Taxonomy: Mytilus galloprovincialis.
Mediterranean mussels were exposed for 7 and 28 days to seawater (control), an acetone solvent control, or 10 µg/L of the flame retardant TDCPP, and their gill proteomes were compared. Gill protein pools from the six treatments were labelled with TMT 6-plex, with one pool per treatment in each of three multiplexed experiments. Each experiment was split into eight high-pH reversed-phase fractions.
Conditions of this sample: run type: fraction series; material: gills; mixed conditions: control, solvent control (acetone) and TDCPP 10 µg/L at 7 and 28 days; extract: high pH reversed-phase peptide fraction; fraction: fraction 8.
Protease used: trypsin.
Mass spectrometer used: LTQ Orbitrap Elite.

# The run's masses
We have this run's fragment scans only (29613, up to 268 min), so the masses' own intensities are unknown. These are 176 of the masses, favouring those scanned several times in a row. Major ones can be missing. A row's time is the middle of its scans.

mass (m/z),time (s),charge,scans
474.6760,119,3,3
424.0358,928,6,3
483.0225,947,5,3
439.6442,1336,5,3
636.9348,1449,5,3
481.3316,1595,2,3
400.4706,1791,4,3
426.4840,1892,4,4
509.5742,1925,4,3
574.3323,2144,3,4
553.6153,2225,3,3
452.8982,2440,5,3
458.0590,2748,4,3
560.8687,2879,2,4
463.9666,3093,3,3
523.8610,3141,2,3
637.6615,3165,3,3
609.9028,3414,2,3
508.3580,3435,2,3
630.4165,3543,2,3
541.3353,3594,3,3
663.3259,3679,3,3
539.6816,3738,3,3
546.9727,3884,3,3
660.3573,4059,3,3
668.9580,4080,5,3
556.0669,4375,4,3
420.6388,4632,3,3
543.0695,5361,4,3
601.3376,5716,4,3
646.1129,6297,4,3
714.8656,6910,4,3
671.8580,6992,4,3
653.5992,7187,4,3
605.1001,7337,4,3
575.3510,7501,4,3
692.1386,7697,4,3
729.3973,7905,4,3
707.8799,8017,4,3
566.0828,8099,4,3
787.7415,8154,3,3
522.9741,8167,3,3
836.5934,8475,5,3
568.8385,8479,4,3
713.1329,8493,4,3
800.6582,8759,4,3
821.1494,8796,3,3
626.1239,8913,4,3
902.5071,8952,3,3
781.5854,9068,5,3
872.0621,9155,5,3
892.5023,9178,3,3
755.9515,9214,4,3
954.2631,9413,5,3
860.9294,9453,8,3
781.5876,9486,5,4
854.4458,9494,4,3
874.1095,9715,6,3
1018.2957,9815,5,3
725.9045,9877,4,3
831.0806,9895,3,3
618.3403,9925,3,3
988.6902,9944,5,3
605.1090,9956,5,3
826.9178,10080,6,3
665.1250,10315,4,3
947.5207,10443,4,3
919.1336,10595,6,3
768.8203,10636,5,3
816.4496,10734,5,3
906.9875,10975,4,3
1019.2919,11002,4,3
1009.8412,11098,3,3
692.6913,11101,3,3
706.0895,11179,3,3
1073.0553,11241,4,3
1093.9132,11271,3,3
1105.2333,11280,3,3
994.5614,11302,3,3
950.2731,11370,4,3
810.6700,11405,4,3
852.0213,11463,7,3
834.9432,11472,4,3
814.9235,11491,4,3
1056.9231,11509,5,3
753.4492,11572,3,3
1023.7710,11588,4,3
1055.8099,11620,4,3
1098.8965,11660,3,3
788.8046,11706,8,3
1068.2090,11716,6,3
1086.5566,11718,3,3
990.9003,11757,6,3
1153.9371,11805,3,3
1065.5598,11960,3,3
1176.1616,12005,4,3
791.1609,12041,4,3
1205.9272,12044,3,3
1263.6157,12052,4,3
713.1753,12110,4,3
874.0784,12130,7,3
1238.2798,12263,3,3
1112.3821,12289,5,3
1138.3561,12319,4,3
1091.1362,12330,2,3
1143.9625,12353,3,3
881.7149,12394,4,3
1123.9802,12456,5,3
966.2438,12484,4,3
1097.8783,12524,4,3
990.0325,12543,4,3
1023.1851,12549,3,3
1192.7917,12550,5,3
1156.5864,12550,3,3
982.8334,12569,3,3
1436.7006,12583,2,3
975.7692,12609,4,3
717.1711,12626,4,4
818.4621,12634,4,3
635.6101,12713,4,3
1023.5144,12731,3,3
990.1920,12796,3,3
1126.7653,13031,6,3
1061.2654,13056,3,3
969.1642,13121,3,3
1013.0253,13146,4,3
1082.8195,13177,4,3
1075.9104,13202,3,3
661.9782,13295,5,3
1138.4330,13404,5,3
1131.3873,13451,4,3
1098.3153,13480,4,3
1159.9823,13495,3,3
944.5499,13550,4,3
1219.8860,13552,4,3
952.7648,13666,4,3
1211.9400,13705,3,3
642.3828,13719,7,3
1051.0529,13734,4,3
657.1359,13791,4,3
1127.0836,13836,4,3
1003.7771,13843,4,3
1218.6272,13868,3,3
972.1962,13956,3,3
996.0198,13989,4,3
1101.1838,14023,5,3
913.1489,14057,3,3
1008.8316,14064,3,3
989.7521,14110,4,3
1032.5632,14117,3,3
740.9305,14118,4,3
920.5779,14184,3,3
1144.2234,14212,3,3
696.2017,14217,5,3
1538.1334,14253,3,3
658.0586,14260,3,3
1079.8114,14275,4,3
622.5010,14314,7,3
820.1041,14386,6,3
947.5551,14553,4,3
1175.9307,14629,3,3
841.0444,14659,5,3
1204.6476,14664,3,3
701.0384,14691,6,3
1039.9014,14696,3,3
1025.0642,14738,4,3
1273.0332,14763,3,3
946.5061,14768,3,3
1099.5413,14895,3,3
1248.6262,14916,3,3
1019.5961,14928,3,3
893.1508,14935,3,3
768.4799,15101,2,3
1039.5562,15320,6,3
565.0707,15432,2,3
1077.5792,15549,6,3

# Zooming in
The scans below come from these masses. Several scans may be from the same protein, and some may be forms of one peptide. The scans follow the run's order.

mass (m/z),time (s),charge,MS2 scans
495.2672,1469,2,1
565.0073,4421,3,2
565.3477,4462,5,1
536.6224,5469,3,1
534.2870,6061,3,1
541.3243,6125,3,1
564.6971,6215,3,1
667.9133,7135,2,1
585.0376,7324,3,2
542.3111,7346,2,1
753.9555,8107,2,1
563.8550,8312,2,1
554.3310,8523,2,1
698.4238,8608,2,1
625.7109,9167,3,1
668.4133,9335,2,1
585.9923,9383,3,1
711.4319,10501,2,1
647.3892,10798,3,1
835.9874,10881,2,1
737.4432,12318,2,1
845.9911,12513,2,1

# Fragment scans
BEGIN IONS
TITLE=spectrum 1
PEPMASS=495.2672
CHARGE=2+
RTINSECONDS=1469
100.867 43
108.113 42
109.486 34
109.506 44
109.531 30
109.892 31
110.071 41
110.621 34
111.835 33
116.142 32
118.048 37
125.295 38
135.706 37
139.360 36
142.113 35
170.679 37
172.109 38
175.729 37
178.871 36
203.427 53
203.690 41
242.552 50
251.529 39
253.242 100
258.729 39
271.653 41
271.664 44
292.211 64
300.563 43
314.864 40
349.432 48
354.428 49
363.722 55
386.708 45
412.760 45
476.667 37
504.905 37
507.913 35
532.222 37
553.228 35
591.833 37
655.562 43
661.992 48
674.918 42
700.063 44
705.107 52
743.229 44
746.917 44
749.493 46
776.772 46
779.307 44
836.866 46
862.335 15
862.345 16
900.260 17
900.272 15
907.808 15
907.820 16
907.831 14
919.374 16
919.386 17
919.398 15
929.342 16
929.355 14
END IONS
ID: not identified

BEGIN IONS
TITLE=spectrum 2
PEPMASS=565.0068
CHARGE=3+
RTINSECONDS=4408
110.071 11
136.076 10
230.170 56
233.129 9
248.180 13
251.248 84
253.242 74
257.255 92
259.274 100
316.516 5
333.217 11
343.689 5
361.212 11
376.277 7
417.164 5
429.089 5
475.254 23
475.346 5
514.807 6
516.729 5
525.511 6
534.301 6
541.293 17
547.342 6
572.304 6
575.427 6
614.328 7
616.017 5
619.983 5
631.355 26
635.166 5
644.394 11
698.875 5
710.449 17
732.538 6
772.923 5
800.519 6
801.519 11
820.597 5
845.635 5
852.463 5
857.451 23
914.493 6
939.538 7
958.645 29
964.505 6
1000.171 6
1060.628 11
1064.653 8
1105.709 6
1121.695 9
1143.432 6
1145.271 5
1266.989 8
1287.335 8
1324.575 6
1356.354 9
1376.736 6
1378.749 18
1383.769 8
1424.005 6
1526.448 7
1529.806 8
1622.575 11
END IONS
ID: (+229.16)-MNPYPQK(+229.16)K(+229.16) (good)
Assignments: {"136.076": "Imm-Y", "230.170": "intact tag", "333.217": "a1", "361.212": "b1", "376.277": "y1", "475.254": "b2", "572.304": "b3", "958.645": "y4"}

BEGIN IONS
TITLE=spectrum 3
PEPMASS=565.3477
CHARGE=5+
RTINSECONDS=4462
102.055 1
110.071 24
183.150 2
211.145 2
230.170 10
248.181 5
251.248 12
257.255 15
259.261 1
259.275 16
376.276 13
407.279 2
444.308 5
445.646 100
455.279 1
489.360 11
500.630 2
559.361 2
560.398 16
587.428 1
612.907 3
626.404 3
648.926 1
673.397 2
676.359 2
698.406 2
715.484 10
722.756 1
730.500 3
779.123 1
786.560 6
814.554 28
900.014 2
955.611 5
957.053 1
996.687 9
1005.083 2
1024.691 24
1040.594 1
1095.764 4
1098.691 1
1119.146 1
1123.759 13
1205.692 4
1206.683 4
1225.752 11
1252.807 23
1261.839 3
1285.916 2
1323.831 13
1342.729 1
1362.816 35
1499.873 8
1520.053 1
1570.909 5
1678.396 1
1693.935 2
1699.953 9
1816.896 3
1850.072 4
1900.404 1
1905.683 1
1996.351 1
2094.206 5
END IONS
ID: (+229.16)-K(+229.16)QVPLVEAHHNRPQAVALK(+229.16) (firm)
Assignments: {"102.055": "Imm-E", "110.071": "Imm-H", "183.150": "internal PL-28", "211.145": "internal PL", "230.170": "intact tag", "376.276": "y1", "489.360": "y2", "500.630": "y11^3", "560.398": "y3", "587.428": "b1", "673.397": "y10-17^2", "698.406": "b14^3", "715.484": "b2", "730.500": "y5", "786.560": "a3", "814.554": "b3", "900.014": "y14^2", "955.611": "y7", "1005.083": "y16^2", "1024.691": "b5", "1095.764": "a6", "1123.759": "b6", "1225.752": "y9", "1252.807": "b7", "1323.831": "b8", "1362.816": "y10", "1499.873": "y11", "1570.909": "y12", "1699.953": "y13", "1850.072": "b12-18"}

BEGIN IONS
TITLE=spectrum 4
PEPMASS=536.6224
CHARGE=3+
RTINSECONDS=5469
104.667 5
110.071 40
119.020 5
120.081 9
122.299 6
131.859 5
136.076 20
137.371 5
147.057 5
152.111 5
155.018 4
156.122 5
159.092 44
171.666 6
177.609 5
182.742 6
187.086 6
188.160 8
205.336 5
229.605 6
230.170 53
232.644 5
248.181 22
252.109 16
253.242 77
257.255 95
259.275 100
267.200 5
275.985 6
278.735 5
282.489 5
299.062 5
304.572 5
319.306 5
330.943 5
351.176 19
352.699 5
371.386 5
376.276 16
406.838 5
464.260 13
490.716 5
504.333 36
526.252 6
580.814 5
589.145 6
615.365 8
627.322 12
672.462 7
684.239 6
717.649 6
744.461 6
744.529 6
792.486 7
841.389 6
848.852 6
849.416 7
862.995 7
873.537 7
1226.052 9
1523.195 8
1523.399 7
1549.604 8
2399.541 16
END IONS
ID: NHVIYYWQGAK(+229.16) (firm)
Assignments: {"110.071": "Imm-H", "136.076": "Imm-Y", "159.092": "Imm-W", "230.170": "intact tag", "252.109": "b2", "351.176": "b3", "376.276": "y1", "464.260": "b4", "504.333": "y3", "615.365": "y4-17", "627.322": "b5"}

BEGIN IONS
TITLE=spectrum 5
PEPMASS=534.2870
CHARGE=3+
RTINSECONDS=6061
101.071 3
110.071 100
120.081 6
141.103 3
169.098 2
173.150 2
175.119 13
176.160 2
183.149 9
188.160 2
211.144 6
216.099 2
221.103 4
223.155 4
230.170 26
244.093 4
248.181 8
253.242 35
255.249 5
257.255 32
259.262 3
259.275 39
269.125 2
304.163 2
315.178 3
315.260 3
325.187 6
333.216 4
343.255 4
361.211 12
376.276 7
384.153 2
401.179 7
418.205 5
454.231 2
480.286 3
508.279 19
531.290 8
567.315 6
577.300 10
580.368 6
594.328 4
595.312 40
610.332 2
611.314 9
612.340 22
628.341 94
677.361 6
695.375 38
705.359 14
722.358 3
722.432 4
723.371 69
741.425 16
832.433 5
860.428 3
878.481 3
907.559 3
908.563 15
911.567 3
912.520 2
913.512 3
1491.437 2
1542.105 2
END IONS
ID: (+229.16)-MFSQHLPLNER (firm)
Assignments: {"101.071": "Imm-Q", "110.071": "Imm-H", "120.081": "Imm-F", "175.119": "y1", "183.149": "internal LP-28", "211.144": "internal LP", "216.099": "internal SQ", "230.170": "intact tag", "244.093": "internal NE", "304.163": "y2", "325.187": "internal PLN", "333.216": "a1", "361.211": "b1", "401.179": "y3-17", "418.205": "y3", "454.231": "internal PLNE", "480.286": "a2", "508.279": "b2", "531.290": "y4", "567.315": "a3", "577.300": "b3-18", "595.312": "b3", "610.332": "y5-18", "611.314": "y5-17", "628.341": "y5", "695.375": "a4", "705.359": "b4-18", "723.371": "b4", "741.425": "y6", "832.433": "a5", "860.428": "b5", "878.481": "y7"}

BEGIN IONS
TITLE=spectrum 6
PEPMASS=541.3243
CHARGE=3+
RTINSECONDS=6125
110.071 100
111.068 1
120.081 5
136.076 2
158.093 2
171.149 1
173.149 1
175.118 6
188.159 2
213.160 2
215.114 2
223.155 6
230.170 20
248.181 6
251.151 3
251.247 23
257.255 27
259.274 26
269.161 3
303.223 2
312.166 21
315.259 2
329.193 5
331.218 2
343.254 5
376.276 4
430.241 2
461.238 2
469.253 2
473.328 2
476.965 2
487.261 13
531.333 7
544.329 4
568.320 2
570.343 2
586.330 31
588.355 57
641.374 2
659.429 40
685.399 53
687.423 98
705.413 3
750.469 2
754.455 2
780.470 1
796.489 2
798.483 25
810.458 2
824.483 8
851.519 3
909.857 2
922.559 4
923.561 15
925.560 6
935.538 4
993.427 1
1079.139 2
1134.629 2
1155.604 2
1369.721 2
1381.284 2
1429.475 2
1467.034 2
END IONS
ID: (+229.16)-LSTGVHIVVGTPGR (firm)
Assignments: {"110.071": "Imm-H", "158.093": "y1-17", "175.118": "y1", "213.160": "internal IV", "215.114": "y2-17", "223.155": "internal HI-28", "230.170": "intact tag", "251.151": "internal HI", "312.166": "y3-17", "315.259": "a1", "329.193": "y3", "343.254": "b1", "430.241": "y4", "469.253": "y5-18", "487.261": "y5", "531.333": "b3", "568.320": "y6-18", "570.343": "b4-18", "586.330": "y6", "588.355": "b4", "659.429": "a5", "685.399": "y7", "687.423": "b5", "780.470": "y8-18", "796.489": "a6", "798.483": "y8", "824.483": "b6", "935.538": "y9"}

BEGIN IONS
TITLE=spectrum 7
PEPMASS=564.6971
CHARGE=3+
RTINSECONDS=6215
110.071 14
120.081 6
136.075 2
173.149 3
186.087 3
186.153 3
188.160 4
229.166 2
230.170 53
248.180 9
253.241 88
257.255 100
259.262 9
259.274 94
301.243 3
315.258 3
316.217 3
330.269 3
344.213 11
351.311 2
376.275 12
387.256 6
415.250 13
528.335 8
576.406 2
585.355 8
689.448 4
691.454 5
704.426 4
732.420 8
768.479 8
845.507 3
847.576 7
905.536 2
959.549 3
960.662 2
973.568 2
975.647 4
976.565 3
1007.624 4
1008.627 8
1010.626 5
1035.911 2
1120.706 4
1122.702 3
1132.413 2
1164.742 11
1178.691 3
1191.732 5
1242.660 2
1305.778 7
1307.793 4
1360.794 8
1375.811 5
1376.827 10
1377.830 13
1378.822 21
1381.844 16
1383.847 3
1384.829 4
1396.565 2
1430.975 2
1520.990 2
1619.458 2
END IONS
ID: (+229.16)-NAIGFINK(+229.16)K(+229.16) (firm)
Assignments: {"120.081": "Imm-F", "230.170": "intact tag", "316.217": "a1", "344.213": "b1", "376.275": "y1", "387.256": "a2", "415.250": "b2", "528.335": "b3", "585.355": "b4", "704.426": "a5", "732.420": "b5", "845.507": "b6", "847.576": "y3", "959.549": "b7", "960.662": "y4", "1164.742": "y6"}

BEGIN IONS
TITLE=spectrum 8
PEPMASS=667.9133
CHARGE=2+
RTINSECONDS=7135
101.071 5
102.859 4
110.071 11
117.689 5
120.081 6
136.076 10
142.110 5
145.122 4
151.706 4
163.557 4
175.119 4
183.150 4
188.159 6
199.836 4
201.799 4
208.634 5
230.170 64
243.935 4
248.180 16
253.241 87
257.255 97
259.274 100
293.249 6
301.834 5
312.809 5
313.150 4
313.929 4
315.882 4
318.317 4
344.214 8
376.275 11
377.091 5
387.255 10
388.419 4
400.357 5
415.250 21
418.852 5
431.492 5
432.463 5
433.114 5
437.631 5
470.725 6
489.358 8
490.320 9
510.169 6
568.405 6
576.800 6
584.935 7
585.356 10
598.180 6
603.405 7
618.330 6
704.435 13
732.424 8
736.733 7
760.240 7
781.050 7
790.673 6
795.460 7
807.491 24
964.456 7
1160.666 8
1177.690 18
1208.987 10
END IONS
Relative to scan 7, the neutral mass is about 357.26 Da lighter. Shared peaks include that scan's b1, b2, b4, b5 and y1. Moved by the same mass: that scan's y3 to 490.320 (y2 here), y4 to 603.405 (y3 here), y6 to 807.491 (y5 here).
ID: (+229.16)-NAIGFINK(+229.16) (good)
Assignments: {"120.081": "Imm-F", "230.170": "intact tag", "344.214": "b1", "376.275": "y1", "387.255": "a2", "415.250": "b2", "490.320": "y2", "585.356": "b4", "603.405": "y3", "732.424": "b5", "807.491": "y5"}

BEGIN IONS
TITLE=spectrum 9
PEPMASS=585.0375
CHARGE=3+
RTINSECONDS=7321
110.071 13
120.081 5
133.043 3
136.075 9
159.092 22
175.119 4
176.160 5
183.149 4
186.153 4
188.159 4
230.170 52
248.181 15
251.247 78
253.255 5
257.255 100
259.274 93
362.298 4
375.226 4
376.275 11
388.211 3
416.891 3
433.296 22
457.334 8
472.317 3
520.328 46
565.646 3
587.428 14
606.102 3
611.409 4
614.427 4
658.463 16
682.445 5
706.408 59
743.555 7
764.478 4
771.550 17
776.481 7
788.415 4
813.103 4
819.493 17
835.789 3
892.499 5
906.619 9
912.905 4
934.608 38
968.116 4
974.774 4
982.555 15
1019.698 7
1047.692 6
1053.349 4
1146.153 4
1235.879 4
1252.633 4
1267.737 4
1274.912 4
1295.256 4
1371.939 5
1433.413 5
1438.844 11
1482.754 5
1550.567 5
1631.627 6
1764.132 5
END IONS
ID: (+229.16)-K(+229.16)AIYIWSGK(+229.16) (firm)
Assignments: {"136.075": "Imm-Y", "159.092": "Imm-W", "230.170": "intact tag", "376.275": "y1", "433.296": "y2", "520.328": "y3", "587.428": "b1", "658.463": "b2", "706.408": "y4", "743.555": "a3", "771.550": "b3", "819.493": "y5", "906.619": "a4", "934.608": "b4", "982.555": "y6", "1019.698": "a5", "1047.692": "b5"}

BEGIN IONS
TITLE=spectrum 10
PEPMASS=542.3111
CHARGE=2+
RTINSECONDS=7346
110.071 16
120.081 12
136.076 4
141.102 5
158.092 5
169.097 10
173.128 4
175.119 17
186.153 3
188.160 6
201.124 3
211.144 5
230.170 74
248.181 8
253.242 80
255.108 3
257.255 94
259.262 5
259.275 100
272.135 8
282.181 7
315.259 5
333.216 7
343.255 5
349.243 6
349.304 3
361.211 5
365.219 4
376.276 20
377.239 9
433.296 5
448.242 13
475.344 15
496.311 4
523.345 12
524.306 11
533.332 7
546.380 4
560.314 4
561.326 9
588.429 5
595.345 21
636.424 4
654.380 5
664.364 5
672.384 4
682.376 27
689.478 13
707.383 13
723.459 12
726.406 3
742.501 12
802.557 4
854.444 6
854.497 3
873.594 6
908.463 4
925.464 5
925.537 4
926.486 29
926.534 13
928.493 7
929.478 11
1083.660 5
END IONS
ID: (+229.16)-FFASLNR (fair)
Assignments: {"120.081": "Imm-F", "158.092": "y1-17", "175.119": "y1", "230.170": "intact tag", "272.135": "y2-17", "349.243": "a1", "377.239": "b1", "496.311": "a2", "524.306": "b2", "560.314": "y5", "595.345": "b3", "654.380": "a4", "664.364": "b4-18", "682.376": "b4", "707.383": "y6"}

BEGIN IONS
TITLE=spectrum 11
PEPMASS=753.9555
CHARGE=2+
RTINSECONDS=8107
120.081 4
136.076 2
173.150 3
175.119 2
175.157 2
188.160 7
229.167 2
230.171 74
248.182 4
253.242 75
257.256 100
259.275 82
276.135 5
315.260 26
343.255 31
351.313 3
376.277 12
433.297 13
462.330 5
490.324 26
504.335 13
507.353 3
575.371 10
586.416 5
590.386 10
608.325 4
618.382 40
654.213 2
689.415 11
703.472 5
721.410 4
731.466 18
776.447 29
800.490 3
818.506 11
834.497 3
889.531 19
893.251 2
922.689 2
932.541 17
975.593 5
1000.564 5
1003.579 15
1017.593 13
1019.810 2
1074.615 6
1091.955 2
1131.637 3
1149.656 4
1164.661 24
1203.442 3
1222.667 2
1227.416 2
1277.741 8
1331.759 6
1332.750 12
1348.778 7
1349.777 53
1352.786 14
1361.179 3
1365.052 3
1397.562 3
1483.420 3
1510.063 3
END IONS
ID: (+229.16)-LFQLSNAAGK(+229.16) (firm)
Assignments: {"120.081": "Imm-F", "230.171": "intact tag", "276.135": "internal FQ", "315.260": "a1", "343.255": "b1", "376.277": "y1", "433.297": "y2", "462.330": "a2", "490.324": "b2", "504.335": "y3", "575.371": "y4", "590.386": "a3", "618.382": "b3", "689.415": "y5", "703.472": "a4", "731.466": "b4", "776.447": "y6", "800.490": "b5-18", "818.506": "b5", "889.531": "y7", "932.541": "b6", "1000.564": "y8-17", "1003.579": "b7", "1017.593": "y8", "1074.615": "b8", "1131.637": "b9", "1164.661": "y9"}

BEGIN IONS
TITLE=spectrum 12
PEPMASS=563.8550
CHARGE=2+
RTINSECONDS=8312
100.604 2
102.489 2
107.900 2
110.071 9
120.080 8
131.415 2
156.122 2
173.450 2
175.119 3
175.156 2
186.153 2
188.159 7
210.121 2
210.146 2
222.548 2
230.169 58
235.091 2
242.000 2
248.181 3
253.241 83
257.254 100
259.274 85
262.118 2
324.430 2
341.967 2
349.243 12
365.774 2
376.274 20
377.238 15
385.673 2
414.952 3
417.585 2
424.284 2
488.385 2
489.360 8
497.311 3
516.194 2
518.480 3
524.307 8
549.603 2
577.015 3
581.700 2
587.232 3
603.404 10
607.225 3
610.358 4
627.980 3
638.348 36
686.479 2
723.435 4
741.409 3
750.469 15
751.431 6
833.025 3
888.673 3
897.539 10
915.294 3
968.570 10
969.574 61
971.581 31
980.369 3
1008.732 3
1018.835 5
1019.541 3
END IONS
ID: unidentified

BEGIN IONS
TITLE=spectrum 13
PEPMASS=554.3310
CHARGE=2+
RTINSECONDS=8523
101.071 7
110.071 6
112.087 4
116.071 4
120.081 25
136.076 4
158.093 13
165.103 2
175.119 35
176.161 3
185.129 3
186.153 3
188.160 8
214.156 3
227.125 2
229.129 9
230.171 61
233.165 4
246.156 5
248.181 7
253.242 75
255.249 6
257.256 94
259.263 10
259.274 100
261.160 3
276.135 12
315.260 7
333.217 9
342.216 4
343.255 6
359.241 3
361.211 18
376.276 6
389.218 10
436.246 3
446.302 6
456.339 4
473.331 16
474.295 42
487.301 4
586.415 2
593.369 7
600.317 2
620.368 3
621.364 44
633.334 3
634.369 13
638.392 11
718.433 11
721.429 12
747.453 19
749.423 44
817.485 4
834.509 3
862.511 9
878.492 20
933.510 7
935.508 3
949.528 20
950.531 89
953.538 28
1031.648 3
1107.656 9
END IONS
ID: (+229.16)-MLFQLAR (firm)
Assignments: {"101.071": "Imm-Q", "112.087": "Imm-R-17", "120.081": "Imm-F", "158.093": "y1-17", "175.119": "y1", "229.129": "y2-17", "230.171": "intact tag", "246.156": "y2", "333.217": "a1", "342.216": "y3-17", "359.241": "y3", "361.211": "b1", "389.218": "internal LFQ", "446.302": "a2", "474.295": "b2", "487.301": "y4", "593.369": "a3", "621.364": "b3", "634.369": "y5", "721.429": "a4", "747.453": "y6", "749.423": "b4", "834.509": "a5", "862.511": "b5", "1107.656": "p"}

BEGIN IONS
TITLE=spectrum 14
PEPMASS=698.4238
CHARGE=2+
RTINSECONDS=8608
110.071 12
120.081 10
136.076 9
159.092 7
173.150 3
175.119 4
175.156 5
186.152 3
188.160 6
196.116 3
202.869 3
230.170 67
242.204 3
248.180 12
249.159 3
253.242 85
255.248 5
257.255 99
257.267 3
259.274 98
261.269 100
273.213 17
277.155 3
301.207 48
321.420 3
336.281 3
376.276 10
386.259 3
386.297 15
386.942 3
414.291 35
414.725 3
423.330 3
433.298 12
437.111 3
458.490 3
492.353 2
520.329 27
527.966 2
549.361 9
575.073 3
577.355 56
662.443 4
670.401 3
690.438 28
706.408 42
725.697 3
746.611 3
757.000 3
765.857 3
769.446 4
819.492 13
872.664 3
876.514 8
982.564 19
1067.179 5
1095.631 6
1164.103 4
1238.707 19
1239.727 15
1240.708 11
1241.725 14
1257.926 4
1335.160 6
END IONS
Against scan 9, the neutral mass is about 357.26 Da lighter. Shared peaks include that scan's y1, y2, y3, y4, y5 and y6. Moved by the same mass: scan 9's b2 to 301.207 (b1 here), b3 to 414.291 (b2 here), b4 to 577.355 (b3 here), b5 to 690.438 (b4 here).
ID: (+229.16)-AIYIWSGK(+229.16) (firm)
Assignments: {"136.076": "Imm-Y", "159.092": "Imm-W", "230.170": "intact tag", "273.213": "a1", "301.207": "b1", "376.276": "y1", "386.297": "a2", "414.291": "b2", "433.298": "y2", "520.329": "y3", "549.361": "a3", "577.355": "b3", "662.443": "a4", "690.438": "b4", "706.408": "y4", "819.492": "y5", "876.514": "b5", "982.564": "y6", "1095.631": "y7"}

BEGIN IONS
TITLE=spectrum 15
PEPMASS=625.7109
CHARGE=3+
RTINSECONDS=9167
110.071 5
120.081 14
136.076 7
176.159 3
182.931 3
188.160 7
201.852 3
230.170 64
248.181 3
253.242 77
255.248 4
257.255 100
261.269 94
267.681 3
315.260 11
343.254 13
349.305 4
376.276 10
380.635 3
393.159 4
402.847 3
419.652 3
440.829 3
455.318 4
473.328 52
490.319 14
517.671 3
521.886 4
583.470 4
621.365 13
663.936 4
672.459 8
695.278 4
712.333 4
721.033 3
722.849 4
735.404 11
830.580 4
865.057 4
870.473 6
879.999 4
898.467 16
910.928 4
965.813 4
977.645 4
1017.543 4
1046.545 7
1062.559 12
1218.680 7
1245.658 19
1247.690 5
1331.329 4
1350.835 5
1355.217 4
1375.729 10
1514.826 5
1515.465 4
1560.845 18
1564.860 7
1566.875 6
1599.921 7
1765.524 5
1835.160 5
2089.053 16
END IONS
ID: (+229.16)-LFMNYFK(+229.16)PK(+229.16) (firm)
Assignments: {"120.081": "Imm-F", "136.076": "Imm-Y", "230.170": "intact tag", "315.260": "a1", "343.254": "b1", "376.276": "y1", "393.159": "internal FMN", "455.318": "y2-18", "473.328": "y2", "490.319": "b2", "621.365": "b3", "735.404": "b4", "830.580": "y3", "870.473": "a5", "898.467": "b5", "977.645": "y4"}

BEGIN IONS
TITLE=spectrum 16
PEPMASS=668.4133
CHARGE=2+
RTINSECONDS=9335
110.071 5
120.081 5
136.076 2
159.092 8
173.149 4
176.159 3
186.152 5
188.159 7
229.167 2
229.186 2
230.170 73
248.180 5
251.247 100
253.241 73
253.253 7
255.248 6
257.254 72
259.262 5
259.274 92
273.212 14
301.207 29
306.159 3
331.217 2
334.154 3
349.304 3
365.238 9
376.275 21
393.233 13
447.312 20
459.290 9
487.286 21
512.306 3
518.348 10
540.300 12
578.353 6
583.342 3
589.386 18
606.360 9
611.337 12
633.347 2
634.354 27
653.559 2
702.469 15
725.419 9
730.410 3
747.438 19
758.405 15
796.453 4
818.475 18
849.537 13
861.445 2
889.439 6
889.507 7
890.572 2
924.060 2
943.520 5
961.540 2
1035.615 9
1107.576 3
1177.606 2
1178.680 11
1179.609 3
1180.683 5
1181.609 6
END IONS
ID: (+229.16)-AWFLAAAK(+229.16) (firm)
Assignments: {"120.081": "Imm-F", "159.092": "Imm-W", "230.170": "intact tag", "273.212": "a1", "301.207": "b1", "376.275": "y1", "447.312": "y2", "459.290": "a2", "487.286": "b2", "518.348": "y3", "589.386": "y4", "606.360": "a3", "634.354": "b3", "702.469": "y5", "747.438": "b4", "818.475": "b5", "849.537": "y6", "889.507": "b6", "1035.615": "y7"}

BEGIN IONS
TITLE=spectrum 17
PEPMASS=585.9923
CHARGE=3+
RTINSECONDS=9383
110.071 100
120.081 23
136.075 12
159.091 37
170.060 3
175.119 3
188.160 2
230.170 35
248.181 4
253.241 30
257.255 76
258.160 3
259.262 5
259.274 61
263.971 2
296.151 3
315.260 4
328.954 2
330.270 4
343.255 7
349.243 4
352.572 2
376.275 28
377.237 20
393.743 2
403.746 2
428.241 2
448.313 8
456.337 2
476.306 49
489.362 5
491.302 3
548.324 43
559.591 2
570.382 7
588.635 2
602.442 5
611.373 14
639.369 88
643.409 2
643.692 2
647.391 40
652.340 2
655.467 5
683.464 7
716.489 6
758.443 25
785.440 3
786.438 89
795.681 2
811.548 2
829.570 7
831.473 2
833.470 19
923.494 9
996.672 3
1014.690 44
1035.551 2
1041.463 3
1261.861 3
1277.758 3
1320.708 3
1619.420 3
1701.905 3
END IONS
ID: (+229.16)-FVYFHWVGDK(+229.16) (firm)
Assignments: {"110.071": "Imm-H", "120.081": "Imm-F", "136.075": "Imm-Y", "159.091": "Imm-W", "230.170": "intact tag", "349.243": "a1", "376.275": "y1", "377.237": "b1", "448.313": "a2", "476.306": "b2", "491.302": "y2", "548.324": "y3", "611.373": "a3", "639.369": "b3", "647.391": "y4", "758.443": "a4", "786.438": "b4", "833.470": "y5", "923.494": "b5"}

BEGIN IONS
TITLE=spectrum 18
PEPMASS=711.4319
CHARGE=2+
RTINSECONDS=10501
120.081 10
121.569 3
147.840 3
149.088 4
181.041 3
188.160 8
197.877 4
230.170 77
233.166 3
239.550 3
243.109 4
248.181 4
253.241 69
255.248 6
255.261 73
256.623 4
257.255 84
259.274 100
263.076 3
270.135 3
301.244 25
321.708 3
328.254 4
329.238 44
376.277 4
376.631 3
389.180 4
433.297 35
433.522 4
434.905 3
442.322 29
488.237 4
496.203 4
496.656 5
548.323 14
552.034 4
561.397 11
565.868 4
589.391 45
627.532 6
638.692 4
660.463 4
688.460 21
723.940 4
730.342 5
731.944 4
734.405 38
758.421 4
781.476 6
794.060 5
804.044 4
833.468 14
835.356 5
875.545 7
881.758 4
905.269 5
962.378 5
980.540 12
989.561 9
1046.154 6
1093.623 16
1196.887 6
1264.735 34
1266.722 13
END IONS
ID: (+229.16)-VLFVWN(+0.98)GK(+229.16) (firm)
Assignments: {"120.081": "Imm-F", "230.170": "intact tag", "301.244": "a1", "329.238": "b1", "376.277": "y1", "433.297": "y2", "442.322": "b2", "548.323": "y3", "561.397": "a3", "589.391": "b3", "660.463": "a4", "688.460": "b4", "734.405": "y4", "833.468": "y5", "980.540": "y6", "989.561": "b6", "1093.623": "y7"}

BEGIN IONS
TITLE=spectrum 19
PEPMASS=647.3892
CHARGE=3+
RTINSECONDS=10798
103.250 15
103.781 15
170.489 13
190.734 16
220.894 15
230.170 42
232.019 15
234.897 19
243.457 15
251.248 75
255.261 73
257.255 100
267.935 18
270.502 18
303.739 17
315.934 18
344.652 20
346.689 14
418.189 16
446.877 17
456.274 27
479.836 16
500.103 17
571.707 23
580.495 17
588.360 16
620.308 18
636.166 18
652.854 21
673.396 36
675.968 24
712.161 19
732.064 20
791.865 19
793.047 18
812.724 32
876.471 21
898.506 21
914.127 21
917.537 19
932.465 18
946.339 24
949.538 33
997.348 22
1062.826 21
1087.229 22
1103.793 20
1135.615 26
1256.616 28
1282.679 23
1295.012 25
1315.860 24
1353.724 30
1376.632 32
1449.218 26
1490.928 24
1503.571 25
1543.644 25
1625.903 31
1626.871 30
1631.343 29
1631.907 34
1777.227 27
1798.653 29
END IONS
ID: (+229.16)-K(+229.16)AFWYLTNIIGR (good)
Assignments: {"230.170": "intact tag", "673.396": "y6", "949.538": "y8", "1135.615": "y9", "1282.679": "y10", "1353.724": "y11"}

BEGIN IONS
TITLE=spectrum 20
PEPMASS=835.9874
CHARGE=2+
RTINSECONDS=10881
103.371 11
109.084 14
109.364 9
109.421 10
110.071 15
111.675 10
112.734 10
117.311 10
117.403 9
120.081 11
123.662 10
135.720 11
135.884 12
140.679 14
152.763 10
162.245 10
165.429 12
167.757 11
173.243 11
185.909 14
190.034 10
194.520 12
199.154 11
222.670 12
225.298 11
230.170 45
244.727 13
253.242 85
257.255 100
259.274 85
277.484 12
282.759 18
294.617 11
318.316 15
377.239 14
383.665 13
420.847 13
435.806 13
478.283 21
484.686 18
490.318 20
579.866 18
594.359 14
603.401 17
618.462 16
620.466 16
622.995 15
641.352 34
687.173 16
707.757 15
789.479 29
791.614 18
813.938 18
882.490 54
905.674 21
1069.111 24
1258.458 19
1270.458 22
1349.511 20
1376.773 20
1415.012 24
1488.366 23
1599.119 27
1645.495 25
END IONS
ID: (+229.16)-FTYIQWIGGK(+229.16) (firm)
Assignments: {"120.081": "Imm-F", "230.170": "intact tag", "377.239": "b1", "478.283": "b2", "490.318": "y3", "603.401": "y4", "641.352": "b3", "789.479": "y5", "882.490": "b5"}

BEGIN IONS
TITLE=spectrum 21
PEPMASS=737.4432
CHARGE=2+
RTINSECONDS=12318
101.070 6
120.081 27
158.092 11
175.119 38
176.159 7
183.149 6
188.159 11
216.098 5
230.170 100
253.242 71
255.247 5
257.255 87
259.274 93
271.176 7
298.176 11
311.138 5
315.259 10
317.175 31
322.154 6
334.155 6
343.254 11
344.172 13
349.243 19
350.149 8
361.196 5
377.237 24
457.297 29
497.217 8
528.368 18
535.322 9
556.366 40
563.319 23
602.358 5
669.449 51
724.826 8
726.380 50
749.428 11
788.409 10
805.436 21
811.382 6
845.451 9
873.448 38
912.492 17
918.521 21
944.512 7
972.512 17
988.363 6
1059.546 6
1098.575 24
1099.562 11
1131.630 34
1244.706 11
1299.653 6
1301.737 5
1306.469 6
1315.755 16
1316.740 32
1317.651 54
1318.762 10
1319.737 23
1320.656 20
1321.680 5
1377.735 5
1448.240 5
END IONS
ID: (+229.16)-LNVLPLSFWR (firm)
Assignments: {"120.081": "Imm-F", "158.092": "y1-17", "175.119": "y1", "230.170": "intact tag", "298.176": "internal PLS", "315.259": "a1", "343.254": "b1", "344.172": "y2-17", "361.196": "y2", "457.297": "b2", "528.368": "a3", "556.366": "b3", "669.449": "b4", "788.409": "y6-17", "805.436": "y6", "918.521": "y7", "1131.630": "y9"}
Further peaks fit a co-eluting peptide: (+229.16)-FWYFVSQLR, 2+, precursor 737.91. Ions: b2 563.319, y5 602.358, b3 726.380, y6 749.428, b4 873.448, y7 912.492, b5 972.512, b6 1059.546, y8 1098.575

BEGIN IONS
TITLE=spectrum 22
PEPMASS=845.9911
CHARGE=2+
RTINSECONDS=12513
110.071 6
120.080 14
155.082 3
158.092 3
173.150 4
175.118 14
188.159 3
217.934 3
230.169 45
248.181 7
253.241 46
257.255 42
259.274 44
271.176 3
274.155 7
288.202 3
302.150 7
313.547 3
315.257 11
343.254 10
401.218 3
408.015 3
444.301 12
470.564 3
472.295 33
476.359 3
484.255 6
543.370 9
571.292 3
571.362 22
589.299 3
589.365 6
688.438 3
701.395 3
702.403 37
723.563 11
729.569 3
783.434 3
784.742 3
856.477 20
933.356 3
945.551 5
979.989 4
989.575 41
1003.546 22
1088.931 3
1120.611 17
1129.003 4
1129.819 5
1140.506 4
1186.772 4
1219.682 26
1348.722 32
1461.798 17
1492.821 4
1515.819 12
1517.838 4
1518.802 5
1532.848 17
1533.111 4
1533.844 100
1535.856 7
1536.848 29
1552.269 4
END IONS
ID: (+229.16)-LEVMPGFVTSILR (firm)
Assignments: {"120.080": "Imm-F", "155.082": "internal PG", "158.092": "y1-17", "175.118": "y1", "230.169": "intact tag", "271.176": "y2-17", "288.202": "y2", "302.150": "internal PGF", "315.257": "a1", "343.254": "b1", "401.218": "internal PGFV", "444.301": "a2", "472.295": "b2", "543.370": "a3", "571.362": "b3", "589.299": "internal PGFVTS", "589.365": "y5", "688.438": "y6", "702.403": "b4", "856.477": "b6", "989.575": "y9", "1003.546": "b7", "1120.611": "y10", "1219.682": "y11", "1348.722": "y12"}

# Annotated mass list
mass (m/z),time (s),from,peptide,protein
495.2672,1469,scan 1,no label,-
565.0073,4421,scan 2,(+229.16)-MNPYPQK(+229.16)K(+229.16),Hypoxia up-regulated protein 1 (A0A8B6D4X4)
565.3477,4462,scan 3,(+229.16)-K(+229.16)QVPLVEAHHNRPQAVALK(+229.16),"KH domain-containing, RNA-binding, signal transduction-associated protein 2 (A0A8B6BSC1)"
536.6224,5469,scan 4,NHVIYYWQGAK(+229.16),Advillin (A0A8B6C2D1)
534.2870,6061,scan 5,(+229.16)-MFSQHLPLNER,Advillin (A0A8B6C2D1)
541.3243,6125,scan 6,(+229.16)-LSTGVHIVVGTPGR,RNA helicase (A0A8B6F7Z1)
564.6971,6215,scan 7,(+229.16)-NAIGFINK(+229.16)K(+229.16),Advillin (A0A8B6C2D1)
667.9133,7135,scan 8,(+229.16)-NAIGFINK(+229.16),Advillin (A0A8B6C2D1)
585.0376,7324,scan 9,(+229.16)-K(+229.16)AIYIWSGK(+229.16),Advillin (A0A8B6C2D1)
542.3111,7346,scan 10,(+229.16)-FFASLNR (uncertain),"Aubergine (A0A8B6G8F3), if the peptide is right"
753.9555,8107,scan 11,(+229.16)-LFQLSNAAGK(+229.16),Advillin (A0A8B6C2D1)
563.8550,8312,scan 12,no label,-
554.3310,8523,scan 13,(+229.16)-MLFQLAR,Glucose-6-phosphate isomerase (A0A8B6H328)
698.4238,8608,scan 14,(+229.16)-AIYIWSGK(+229.16),Advillin (A0A8B6C2D1)
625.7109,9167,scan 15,(+229.16)-LFMNYFK(+229.16)PK(+229.16),Advillin (A0A8B6C2D1)
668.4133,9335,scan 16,(+229.16)-AWFLAAAK(+229.16),Glucose-6-phosphate isomerase (A0A8B6H328)
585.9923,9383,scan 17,(+229.16)-FVYFHWVGDK(+229.16),Coactosin-like protein (A0A8B6FSW2)
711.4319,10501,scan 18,(+229.16)-VLFVWN(+0.98)GK(+229.16),Advillin (A0A8B6C2D1)
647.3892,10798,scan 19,(+229.16)-K(+229.16)AFWYLTNIIGR,Hypoxia up-regulated protein 1 (A0A8B6D4X4)
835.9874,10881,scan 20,(+229.16)-FTYIQWIGGK(+229.16),Coactosin-like protein (A0A8B6FSW2)
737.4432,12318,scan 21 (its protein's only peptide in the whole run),(+229.16)-LNVLPLSFWR,Leucine-rich repeat-containing protein 59 (A0A8B6ELV7) (rests on one peptide)
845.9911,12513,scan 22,(+229.16)-LEVMPGFVTSILR,Aubergine (A0A8B6G8F3)

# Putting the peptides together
- Scans 2 and 19: 2 peptides of Hypoxia up-regulated protein 1 (MGAL_10B092176A, A0A8B6D4X4). These scans cover residues 85-96 and 464-471 of its 593 residues.
- Scans 4, 5, 7, 8, 9, 11, 14, 15 and 18: 9 peptides of Advillin (MGAL_10B091153, A0A8B6C2D1). These scans cover residues 108-116, 190-197, 244-254, 336-344, 459-469, 575-583 and 643-652 of its 808 residues.
- Scans 13 and 16: 2 peptides of Glucose-6-phosphate isomerase (MGAL_10B071331, A0A8B6H328). These scans cover residues 72-78 and 231-238 of its 561 residues.
- Scans 17 and 20: 2 peptides of Coactosin-like protein (MGAL_10B065648, A0A8B6FSW2). These scans cover residues 82-91 and 260-269 of its 324 residues.